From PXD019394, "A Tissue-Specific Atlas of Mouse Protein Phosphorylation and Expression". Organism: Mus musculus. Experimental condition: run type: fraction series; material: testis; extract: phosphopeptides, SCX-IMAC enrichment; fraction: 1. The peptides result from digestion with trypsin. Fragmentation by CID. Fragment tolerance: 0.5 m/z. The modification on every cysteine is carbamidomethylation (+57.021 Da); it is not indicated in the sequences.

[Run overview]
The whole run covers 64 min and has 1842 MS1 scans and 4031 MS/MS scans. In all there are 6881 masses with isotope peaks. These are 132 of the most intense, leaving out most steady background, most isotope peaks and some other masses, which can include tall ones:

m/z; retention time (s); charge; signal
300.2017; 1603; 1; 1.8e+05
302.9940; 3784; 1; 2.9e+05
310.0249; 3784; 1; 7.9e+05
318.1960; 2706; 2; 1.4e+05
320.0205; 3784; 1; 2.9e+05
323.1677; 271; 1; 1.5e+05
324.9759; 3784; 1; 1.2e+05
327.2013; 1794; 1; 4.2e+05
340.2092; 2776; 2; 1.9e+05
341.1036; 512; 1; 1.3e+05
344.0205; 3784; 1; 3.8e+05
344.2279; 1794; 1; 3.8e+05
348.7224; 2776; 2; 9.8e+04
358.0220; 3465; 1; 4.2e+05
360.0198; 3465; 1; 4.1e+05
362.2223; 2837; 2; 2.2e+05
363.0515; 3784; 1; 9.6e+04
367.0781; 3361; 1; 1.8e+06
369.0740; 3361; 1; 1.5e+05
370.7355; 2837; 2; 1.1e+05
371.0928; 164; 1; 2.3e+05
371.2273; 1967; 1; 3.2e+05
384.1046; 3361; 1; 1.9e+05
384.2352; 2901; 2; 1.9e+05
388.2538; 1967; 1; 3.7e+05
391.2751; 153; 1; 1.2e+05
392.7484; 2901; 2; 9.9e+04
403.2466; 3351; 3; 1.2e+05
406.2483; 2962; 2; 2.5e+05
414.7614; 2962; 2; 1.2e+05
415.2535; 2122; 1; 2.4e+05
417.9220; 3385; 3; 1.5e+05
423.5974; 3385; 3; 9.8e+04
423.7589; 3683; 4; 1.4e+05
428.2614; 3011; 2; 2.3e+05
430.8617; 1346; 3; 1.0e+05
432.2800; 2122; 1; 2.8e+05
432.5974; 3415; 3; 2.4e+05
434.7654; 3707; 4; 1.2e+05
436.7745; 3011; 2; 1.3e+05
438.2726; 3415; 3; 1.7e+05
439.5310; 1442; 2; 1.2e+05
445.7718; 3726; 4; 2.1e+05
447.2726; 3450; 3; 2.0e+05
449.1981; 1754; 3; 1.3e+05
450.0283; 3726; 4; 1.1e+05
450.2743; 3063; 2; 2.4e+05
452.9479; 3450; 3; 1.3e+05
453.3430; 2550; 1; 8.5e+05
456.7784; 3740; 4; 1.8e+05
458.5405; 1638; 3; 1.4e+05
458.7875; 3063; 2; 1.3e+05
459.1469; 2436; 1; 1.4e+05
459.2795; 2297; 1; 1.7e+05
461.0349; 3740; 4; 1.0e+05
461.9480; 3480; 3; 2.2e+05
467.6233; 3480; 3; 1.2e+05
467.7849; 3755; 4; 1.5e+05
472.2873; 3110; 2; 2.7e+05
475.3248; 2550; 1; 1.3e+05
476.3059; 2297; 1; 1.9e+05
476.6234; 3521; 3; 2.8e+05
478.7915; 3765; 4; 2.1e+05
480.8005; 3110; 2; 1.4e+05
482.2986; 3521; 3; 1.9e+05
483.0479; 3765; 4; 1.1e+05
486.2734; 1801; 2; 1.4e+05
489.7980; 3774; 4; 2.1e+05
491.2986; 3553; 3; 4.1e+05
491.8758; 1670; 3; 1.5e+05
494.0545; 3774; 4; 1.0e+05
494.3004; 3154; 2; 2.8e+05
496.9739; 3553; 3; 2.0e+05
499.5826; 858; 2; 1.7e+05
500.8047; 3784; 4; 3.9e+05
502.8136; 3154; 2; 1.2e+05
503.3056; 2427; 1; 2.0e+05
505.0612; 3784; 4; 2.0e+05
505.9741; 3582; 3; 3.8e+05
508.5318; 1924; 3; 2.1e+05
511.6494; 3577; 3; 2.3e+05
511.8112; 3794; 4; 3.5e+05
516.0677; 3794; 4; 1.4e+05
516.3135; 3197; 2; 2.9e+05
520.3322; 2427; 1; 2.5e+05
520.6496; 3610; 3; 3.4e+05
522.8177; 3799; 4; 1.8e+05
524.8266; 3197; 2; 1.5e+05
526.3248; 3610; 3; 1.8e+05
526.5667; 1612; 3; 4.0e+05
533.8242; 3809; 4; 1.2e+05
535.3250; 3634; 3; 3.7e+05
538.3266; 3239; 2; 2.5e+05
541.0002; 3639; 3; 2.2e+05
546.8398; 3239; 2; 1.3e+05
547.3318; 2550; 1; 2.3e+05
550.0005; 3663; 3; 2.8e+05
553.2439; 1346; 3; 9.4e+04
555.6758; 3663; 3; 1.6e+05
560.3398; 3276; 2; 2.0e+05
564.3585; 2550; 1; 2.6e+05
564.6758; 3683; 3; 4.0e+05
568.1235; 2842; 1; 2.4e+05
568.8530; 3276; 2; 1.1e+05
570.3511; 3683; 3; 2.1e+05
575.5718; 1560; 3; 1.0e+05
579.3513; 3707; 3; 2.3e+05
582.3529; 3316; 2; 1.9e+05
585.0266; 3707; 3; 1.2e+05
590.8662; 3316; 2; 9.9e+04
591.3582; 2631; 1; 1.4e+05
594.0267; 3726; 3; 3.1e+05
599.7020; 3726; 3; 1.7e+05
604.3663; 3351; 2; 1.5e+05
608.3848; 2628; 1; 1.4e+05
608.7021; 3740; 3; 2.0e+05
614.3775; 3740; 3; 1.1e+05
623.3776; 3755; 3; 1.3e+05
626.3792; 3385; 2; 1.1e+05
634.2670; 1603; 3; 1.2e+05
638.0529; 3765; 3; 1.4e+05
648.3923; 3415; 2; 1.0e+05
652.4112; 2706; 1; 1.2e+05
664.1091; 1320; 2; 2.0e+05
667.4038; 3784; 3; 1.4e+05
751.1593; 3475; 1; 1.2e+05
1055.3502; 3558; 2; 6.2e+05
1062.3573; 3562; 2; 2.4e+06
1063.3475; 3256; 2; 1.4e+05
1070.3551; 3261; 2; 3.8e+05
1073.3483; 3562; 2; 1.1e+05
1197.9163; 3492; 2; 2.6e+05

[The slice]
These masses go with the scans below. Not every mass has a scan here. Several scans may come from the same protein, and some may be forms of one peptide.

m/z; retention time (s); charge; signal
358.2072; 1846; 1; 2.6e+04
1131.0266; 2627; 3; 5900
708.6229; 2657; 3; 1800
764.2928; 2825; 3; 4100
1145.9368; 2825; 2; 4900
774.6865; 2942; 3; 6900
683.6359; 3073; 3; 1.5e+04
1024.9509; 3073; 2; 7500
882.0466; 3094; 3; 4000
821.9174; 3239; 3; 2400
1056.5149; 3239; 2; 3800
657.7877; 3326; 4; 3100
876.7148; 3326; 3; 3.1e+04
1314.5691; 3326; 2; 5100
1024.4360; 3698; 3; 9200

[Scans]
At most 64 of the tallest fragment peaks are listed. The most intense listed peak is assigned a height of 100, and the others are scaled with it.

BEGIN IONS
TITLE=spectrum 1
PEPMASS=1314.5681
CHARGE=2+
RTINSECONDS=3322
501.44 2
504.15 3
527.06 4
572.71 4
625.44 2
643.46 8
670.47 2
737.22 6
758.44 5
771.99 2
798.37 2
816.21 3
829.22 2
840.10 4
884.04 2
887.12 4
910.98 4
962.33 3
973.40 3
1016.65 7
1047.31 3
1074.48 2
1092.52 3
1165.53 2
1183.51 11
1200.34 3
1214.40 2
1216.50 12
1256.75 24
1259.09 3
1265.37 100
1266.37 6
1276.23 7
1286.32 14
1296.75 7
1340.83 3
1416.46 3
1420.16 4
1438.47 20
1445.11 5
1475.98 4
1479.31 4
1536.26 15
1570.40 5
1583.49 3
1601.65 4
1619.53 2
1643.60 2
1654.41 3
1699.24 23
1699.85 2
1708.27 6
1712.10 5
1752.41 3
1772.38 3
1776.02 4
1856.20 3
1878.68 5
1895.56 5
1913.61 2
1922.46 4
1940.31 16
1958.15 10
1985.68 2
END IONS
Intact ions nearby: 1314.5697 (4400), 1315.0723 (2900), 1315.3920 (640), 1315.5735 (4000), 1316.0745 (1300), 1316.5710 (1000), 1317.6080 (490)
Peptide: LSAITMALQYGS(ph)ES(ph)EEDAALAAAR (confidence 98%)
Fragment assignments: precursor-H3PO4++ (1265.37); y14-H3PO4+ (1438.47); y14+ (1536.26); y11+ (1183.51); y7+ (643.46); y10+ (1016.65); y8+ (758.44); y15-H3PO4+ (1601.65); b10+ (1092.52); b17+ (1985.68); y7-H2O+ (625.44); b10-H2O+ (1074.48); b15-H3PO4+ (1643.60); b7-H2O+ (670.47); y5+ (501.44)

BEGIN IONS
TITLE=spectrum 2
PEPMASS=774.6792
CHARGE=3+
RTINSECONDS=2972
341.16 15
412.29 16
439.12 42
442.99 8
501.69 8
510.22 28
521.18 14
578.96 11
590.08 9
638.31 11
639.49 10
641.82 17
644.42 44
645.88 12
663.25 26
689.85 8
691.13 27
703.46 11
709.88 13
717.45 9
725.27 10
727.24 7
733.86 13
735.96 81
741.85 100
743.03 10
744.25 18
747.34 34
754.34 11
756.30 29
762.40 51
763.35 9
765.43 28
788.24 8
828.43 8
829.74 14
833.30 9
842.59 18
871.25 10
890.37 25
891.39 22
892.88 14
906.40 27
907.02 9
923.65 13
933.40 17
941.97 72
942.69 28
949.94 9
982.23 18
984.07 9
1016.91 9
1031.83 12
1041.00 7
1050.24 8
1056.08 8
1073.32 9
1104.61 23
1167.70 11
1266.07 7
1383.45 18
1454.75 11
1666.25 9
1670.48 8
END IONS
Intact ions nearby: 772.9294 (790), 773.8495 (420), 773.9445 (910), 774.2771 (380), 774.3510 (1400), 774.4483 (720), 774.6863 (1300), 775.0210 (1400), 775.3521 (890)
Peptide: LQLDGSLTLN(deam)SS(ph)SSSLQAS(ph)PR (confidence 45%); else LQLDGSLTLNS(ph)SSSSLQAS(ph)PR via the M+1 peak (confidence 10%); else LQLDGSLTLNSS(ph)SSSLQAS(ph)PR via the M+1 peak (confidence 10%); else LQLDGSLTLNSSS(ph)SSLQAS(ph)PR via the M+1 peak (confidence 10%)
Fragment assignments (first sequence): precursor-H3PO4+++ (741.85); y3+ (439.12); y13++ (747.34); y4+ (510.22); b18++ (942.69); y12++ (691.13); b18-H2O++ (933.40); y4-H3PO4+ (412.29); y3-H3PO4+ (341.16); b14-H2O++ (733.86); b9-H2O+ (923.65); y5+ (638.31); b17++ (907.02); b19-H2O++ (1016.91); y10++ (590.08); y20-H3PO4++ (1056.08); b8+ (828.43); b7+ (727.24); y19++ (1041.00)

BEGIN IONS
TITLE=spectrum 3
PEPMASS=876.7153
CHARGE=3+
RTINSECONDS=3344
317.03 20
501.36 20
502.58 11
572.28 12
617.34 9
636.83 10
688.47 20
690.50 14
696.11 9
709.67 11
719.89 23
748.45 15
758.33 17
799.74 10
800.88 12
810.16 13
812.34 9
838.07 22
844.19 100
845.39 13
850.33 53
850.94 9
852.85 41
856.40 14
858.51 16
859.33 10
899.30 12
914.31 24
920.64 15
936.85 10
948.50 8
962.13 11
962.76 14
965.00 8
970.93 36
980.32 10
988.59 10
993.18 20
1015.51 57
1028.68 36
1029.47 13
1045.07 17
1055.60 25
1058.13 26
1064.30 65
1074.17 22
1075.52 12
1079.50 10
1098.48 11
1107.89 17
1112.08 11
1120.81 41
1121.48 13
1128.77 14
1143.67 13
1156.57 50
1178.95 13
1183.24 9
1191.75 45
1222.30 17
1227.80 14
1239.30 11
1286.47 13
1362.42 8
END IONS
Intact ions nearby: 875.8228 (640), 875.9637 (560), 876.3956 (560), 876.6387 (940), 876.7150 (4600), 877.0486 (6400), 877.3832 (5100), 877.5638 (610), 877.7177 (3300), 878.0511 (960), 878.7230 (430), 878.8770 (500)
Peptide: LSAITMALQYGS(ph)ES(ph)EEDAALAAAR (confidence 80%)
Fragment assignments: precursor-H3PO4+++ (844.19); b19++ (1064.30); b19-H3PO4++ (1015.51); y15++ (850.33); b21++ (1156.57); b22++ (1191.75); b20++ (1120.81); b18++ (1028.68); y17++ (970.93); b19-H2O++ (1055.60); y16++ (914.31); y14-H3PO4++ (719.89); y3+ (317.03); b7+ (688.47); y5+ (501.36); y8+ (758.33); b23++ (1227.80); y21++ or b23-H3PO4++ (1178.95); y6+ (572.28); b10-NH3+ (1075.52); b20-H2O++ (1112.08); b22-H2O++ or y11+ (1183.24); b6+ (617.34)

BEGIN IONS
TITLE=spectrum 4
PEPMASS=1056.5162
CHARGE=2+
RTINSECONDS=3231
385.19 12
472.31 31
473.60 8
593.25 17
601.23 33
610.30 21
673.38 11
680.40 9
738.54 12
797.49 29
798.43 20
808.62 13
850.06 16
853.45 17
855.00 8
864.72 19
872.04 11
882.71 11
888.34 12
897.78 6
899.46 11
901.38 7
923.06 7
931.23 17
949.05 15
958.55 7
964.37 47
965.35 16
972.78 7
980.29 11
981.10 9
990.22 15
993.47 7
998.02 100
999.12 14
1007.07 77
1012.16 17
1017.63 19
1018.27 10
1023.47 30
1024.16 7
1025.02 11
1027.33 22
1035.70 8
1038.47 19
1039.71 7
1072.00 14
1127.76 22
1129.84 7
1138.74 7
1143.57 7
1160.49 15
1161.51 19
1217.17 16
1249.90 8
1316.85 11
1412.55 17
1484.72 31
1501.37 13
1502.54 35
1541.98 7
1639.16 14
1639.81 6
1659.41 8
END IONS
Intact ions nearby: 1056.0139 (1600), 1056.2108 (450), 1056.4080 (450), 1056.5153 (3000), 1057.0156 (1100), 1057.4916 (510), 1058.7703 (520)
Peptide: LVGLNLSSS(ph)PVS(ph)PVESPLR via the M+1 peak (confidence 75%); else LVGLNLSS(ph)SPVS(ph)PVESPLR via the M+1 peak (confidence 20%)
These differ only in where the modification sits.
Fragment assignments (first sequence): precursor-H3PO4++ (1007.07); y8+ (964.37); y5+ (601.23); y4+ (472.31); y7+ (797.49); b6+ (610.30); y15++ (864.72); b9-H3PO4+ (853.45); b14-H3PO4+ (1412.55); b6-NH3+ (593.25); y8+ isotope (965.35); y10+ (1160.49); y3+ (385.19); b7-NH3+ (680.40); y17-H3PO4++ (901.38); y10-NH3+ (1143.57); b15+ (1639.81)

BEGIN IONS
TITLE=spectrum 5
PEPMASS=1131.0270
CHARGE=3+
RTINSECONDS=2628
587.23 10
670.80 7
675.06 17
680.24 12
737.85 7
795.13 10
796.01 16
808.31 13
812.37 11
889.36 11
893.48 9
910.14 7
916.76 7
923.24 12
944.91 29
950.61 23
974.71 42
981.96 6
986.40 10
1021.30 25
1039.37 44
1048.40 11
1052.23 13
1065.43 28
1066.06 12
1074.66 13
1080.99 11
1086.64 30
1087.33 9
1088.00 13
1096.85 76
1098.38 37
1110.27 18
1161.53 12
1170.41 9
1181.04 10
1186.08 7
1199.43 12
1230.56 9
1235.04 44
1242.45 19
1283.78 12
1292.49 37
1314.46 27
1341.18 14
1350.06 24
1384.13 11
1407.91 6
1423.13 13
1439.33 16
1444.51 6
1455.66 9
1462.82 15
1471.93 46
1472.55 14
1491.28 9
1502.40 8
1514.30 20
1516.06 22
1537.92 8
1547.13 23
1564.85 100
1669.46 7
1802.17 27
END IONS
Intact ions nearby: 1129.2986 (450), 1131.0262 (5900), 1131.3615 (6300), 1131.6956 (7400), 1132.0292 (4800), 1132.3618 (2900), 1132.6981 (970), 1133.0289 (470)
Peptide: S(ph)KAIHS(ph)SDEDEDDDDEEDFEDDDEWED (confidence 40%); else S(ph)KAIHSS(ph)DEDEDDDDEEDFEDDDEWED (confidence 35%); else SKAIHS(ph)S(ph)DEDEDDDDEEDFEDDDEWED (confidence 25%)
These differ only in where the modification sits.
Fragment assignments (first sequence): b25++ (1564.85); b18++ (1096.85); b24++ (1471.93); b17++ (1039.37); b20++ (1235.04); b16++ (974.71); precursor-H3PO4+++ (1098.38); b21++ (1292.49); b26+++ (1086.64); y10+ (1314.46); b22++ (1350.06); b25-H3PO4++ (1516.06); b18-H2O++ (1088.00); y8+ (1052.23); b24-H3PO4++ (1423.13); y6+ (808.31); y9+ (1199.43); y7+ (923.24); b19-H2O++ (1161.53); b11++ (680.24); b8+ (986.40); b13++ (795.13); b19++ (1170.41); b10+ (1230.56); b15++ (910.14); b20-H3PO4++ (1186.08); y13-H2O+ (1669.46); b12++ (737.85); b24+++ (981.96)

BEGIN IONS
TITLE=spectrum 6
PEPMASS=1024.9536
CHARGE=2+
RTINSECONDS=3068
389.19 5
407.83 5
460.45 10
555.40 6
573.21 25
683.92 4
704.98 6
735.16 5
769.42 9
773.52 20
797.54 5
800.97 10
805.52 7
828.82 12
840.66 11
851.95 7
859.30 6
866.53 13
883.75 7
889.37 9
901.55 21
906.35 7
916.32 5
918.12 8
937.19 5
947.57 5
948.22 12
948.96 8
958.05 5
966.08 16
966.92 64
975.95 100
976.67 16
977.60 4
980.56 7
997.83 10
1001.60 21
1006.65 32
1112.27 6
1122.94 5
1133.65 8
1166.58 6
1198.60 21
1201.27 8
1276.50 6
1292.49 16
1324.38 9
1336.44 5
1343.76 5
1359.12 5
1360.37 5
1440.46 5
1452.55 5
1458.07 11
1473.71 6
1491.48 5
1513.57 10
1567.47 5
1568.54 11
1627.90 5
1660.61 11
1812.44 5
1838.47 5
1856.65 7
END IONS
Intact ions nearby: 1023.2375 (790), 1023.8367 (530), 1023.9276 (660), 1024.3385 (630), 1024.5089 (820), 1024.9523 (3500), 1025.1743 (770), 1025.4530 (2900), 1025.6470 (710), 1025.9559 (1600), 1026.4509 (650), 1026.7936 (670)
Peptide: AS(ph)VGSDSS(ph)PAEQTVLATLR (confidence 55%); else ASVGS(ph)DSS(ph)PAEQTVLATLR (confidence 15%); else AS(ph)VGSDS(ph)SPAEQTVLATLR (confidence 10%); else ASVGSDS(ph)S(ph)PAEQTVLATLR (confidence 5%)
These differ only in where the modification sits.
Fragment assignments (first sequence): precursor-H3PO4++ (975.95); y5+ (573.21); y11+ (1198.60); y8+ (901.55); y7+ (773.52); b9+ (948.22); b16+ (1660.61); b18-H2O+ (1856.65); b12+ (1276.50); y5-H2O+ (555.40); b13-NH3+ (1360.37); b15-H3PO4+ (1491.48); y3+ (389.19); y13+ (1452.55)

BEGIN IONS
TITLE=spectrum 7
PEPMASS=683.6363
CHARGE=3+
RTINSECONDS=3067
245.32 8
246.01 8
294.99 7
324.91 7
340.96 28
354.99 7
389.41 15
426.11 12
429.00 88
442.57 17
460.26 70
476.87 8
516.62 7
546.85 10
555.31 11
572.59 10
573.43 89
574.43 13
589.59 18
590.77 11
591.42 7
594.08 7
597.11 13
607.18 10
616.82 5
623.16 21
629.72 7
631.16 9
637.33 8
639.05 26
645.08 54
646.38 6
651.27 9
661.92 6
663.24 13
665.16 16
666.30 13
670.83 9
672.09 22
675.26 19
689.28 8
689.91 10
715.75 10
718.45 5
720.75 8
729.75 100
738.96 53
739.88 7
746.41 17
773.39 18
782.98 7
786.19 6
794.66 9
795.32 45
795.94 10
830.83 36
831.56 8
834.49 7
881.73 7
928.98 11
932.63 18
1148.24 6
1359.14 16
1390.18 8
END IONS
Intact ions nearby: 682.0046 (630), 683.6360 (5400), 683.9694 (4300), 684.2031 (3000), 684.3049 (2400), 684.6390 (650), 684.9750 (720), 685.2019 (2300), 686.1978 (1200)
Peptide: AS(ph)VGSDSS(ph)PAEQTVLATLR (confidence 35%); else ASVGS(ph)DSS(ph)PAEQTVLATLR (confidence 25%); else AS(ph)VGSDS(ph)SPAEQTVLATLR (confidence 15%); else ASVGS(ph)DS(ph)SPAEQTVLATLR (confidence 10%)
These differ only in where the modification sits.
Fragment assignments (first sequence): b14-H2O++ (729.75); y5+ (573.43); y4+ (460.26); b14++ (738.96); b15++ (795.32); b16++ (830.83); b12++ (639.05); y7+ (773.39); b12-H3PO4++ (589.59); b15-H3PO4++ (746.41); y3+ (389.41); y5+ isotope (574.43); b6+ (597.11); b9-H3PO4++ or b8++ (426.11); b18-H2O++ (928.98); y5-H2O+ (555.31); b14-H3PO4++ (689.91); precursor-H3PO4+++ (651.27); b13++ (689.28); b12-H2O++ (629.72); b11+ (1148.24); b15-H2O++ (786.19)

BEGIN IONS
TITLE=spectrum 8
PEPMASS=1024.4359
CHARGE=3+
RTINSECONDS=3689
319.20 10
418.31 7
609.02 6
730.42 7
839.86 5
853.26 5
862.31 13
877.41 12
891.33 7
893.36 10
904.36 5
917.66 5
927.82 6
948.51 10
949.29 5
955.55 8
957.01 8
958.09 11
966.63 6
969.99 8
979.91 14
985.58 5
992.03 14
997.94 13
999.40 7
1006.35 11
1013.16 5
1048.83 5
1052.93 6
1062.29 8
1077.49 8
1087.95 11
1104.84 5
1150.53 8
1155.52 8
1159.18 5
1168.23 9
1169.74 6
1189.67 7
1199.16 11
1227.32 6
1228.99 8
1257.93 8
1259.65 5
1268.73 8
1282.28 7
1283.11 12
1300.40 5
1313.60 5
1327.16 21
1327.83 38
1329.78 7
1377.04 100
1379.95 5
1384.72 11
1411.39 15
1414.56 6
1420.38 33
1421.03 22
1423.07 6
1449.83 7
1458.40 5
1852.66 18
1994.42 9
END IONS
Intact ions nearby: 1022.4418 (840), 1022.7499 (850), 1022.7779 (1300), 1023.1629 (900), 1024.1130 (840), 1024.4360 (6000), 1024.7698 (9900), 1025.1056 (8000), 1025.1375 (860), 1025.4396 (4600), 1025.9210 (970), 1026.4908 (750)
Peptide: LDS(ph)PPPS(ph)PITEASEAAEAAEADSWAVSGR (confidence 60%); else LDS(ph)PPPSPITEAS(ph)EAAEAAEADSWAVSGR (confidence 10%); else LDSPPPS(ph)PITEAS(ph)EAAEAAEADSWAVSGR (confidence 10%); else LDS(ph)PPPSPIT(ph)EASEAAEAAEADSWAVSGR (confidence 5%)
These differ only in where the modification sits.
Fragment assignments (first sequence): b26++ (1377.04); b25++ (1327.83); b27++ (1420.38); b17+ (1852.66); precursor-H3PO4+++ (992.03); b19++ (997.94); b16++ (862.31); b24-H2O++ (1283.11); y8+ (877.41); b23++ (1199.16); y9+ (948.51); y3+ (319.20); b20++ (1062.29); y10+ (1077.49); b22++ (1155.52); y26-H2O++ (1329.78); y4+ (418.31); b21-H3PO4++ (1048.83)

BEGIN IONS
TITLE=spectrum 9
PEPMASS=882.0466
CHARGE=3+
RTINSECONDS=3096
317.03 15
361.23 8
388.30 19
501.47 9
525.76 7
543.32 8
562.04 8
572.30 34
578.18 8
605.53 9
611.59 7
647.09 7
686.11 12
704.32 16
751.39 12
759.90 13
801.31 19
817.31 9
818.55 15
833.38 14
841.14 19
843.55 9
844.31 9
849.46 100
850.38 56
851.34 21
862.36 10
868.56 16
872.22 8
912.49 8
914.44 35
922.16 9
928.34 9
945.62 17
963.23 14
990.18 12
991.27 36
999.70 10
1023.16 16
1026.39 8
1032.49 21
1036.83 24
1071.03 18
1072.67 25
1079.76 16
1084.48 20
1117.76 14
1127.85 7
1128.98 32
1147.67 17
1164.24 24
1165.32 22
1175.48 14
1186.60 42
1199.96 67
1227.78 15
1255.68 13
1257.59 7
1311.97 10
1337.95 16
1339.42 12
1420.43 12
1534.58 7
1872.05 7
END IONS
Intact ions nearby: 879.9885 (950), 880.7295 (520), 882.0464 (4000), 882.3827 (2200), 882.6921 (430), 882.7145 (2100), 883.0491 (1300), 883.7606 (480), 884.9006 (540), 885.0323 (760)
Peptide: LSAITM(ox)ALQYGS(ph)ES(ph)EEDAALAAAR (confidence 80%); else LSAITM(ox)ALQY(ph)GSES(ph)EEDAALAAAR (confidence 5%)
These differ only in where the modification sits.
Fragment assignments (first sequence): precursor-H3PO4+++ (849.46); b22++ (1199.96); b23-H3PO4++ (1186.60); y16++ (914.44); y6+ (572.30); b20++ (1128.98); b19++ (1072.67); b21++ (1164.24); b18++ (1036.83); y4+ (388.30); y15-H3PO4++ (801.31); y19-H2O++ (1071.03); b11-H2O+ (1147.67); b9+ (945.62); b7+ (704.32); y19++ or b20-H3PO4++ (1079.76); y3+ (317.03); y14-H2O++ (759.90); b9-NH3+ (928.34); b8+ (817.31); y5+ (501.47); y17-H3PO4++ (922.16); y11-H3PO4++ (543.32)

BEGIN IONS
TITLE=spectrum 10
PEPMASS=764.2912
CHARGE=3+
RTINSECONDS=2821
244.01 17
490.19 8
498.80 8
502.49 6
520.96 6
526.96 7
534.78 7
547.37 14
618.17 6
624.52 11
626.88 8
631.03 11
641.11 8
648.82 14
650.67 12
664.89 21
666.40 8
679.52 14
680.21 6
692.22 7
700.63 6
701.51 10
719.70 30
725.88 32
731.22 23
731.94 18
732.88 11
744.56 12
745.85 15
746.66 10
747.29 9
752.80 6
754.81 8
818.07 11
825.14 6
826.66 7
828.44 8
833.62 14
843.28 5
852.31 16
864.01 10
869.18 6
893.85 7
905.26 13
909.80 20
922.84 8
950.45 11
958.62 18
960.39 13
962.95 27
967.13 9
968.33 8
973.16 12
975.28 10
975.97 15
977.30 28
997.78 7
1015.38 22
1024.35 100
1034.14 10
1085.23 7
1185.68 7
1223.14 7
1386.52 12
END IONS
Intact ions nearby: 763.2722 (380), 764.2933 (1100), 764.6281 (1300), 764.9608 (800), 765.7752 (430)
Peptide: S(ph)VAS(ph)NQSEMEYSSLQDMPK (confidence 85%); else S(ph)VASNQS(ph)EMEYSSLQDMPK (confidence 5%); else SVAS(ph)NQS(ph)EMEYSSLQDMPK (confidence 5%)
These differ only in where the modification sits.
Fragment assignments (first sequence): b17++ (1024.35); y16++ (977.30); y6+ (731.22); b17-H2O++ (1015.38); y11++ (664.89); b16-H3PO4++ (909.80); b16++ (958.62); y2+ (244.01); b15-H3PO4++ (852.31); b9++ (547.37); y8+ (905.26); y7+ (818.07); b17-H3PO4++ (975.28); b9-H3PO4++ (498.80); y4+ (490.19); y9++ (534.78); y15++ (893.85); b10+ (1223.14); b5-H3PO4+ (520.96); y5+ (618.17)

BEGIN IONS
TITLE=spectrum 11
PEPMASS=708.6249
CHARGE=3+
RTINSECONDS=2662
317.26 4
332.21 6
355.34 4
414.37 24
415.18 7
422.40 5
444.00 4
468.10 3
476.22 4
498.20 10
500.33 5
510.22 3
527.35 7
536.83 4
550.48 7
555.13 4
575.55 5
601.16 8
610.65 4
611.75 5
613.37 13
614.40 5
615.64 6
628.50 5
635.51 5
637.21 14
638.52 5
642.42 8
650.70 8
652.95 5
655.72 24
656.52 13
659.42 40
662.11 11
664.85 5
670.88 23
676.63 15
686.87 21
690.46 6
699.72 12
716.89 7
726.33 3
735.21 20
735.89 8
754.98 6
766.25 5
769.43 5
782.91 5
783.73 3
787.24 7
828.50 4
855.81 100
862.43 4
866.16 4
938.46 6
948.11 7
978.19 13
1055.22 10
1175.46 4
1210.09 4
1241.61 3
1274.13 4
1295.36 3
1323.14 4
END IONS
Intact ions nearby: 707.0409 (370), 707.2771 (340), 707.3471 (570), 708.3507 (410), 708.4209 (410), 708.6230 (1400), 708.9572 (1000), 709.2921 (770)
Peptide: (ac)-MEKSSS(ph)CES(ph)LGAQLPAAR (confidence 30%); else (ac)-MEKS(ph)SSCES(ph)LGAQLPAAR (confidence 25%); else (ac)-MEKSS(ph)SCES(ph)LGAQLPAAR (confidence 25%); else (ac)-MEKSS(ph)S(ph)CESLGAQLPAAR (confidence 5%)
These differ only in where the modification sits.
Fragment assignments (first sequence): b14++ or b15-H3PO4++ (855.81); y6+ (655.72); y4+ (414.37); b12++ (735.21); y6+ isotope (656.52); b11++ (699.72); b11-H3PO4++ (650.70); y5+ (527.35); y4+ isotope (415.18); y14-H3PO4++ (754.98); b4-H2O+ (500.33); y6-NH3+ (638.52); y3+ (317.26)

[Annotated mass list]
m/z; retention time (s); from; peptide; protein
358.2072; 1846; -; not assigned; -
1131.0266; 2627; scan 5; S(ph)KAIHS(ph)SDEDEDDDDEEDFEDDDEWED (site uncertain); Wasl
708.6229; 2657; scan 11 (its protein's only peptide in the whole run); (ac)-MEKSSS(ph)CES(ph)LGAQLPAAR (site uncertain); Mtmr2 (rests on one peptide)
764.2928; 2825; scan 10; S(ph)VAS(ph)NQSEMEYSSLQDMPK (site uncertain); Ccar2
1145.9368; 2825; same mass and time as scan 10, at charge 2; S(ph)VAS(ph)NQSEMEYSSLQDMPK (site uncertain); Ccar2
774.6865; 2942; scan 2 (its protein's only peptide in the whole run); LQLDGSLTLN(deam)SS(ph)SSSLQAS(ph)PR (only a guess); Edc4, if the peptide is right (rests on one peptide)
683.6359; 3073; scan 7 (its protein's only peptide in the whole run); AS(ph)VGSDSS(ph)PAEQTVLATLR (only a guess); Shcbp1l, if the peptide is right (rests on one peptide)
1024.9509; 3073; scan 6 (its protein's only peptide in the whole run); AS(ph)VGSDSS(ph)PAEQTVLATLR (site uncertain); Shcbp1l (rests on one peptide)
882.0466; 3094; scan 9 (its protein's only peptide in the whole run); LSAITM(ox)ALQYGS(ph)ES(ph)EEDAALAAAR (site uncertain); Pbrm1 (rests on one peptide)
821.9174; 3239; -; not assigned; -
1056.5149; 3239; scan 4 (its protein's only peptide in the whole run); LVGLNLSSS(ph)PVS(ph)PVESPLR via the M+1 peak (site uncertain); Spice1 (rests on one peptide)
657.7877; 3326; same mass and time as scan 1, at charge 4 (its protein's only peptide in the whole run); LSAITMALQYGS(ph)ES(ph)EEDAALAAAR; Pbrm1 (rests on one peptide)
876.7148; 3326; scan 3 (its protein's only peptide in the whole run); LSAITMALQYGS(ph)ES(ph)EEDAALAAAR (uncertain); Pbrm1, if the peptide is right (rests on one peptide)
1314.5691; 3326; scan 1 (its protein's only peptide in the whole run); LSAITMALQYGS(ph)ES(ph)EEDAALAAAR; Pbrm1 (rests on one peptide)
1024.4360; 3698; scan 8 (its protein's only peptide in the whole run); LDS(ph)PPPS(ph)PITEASEAAEAAEADSWAVSGR (uncertain); Tnks1bp1, if the peptide is right (rests on one peptide)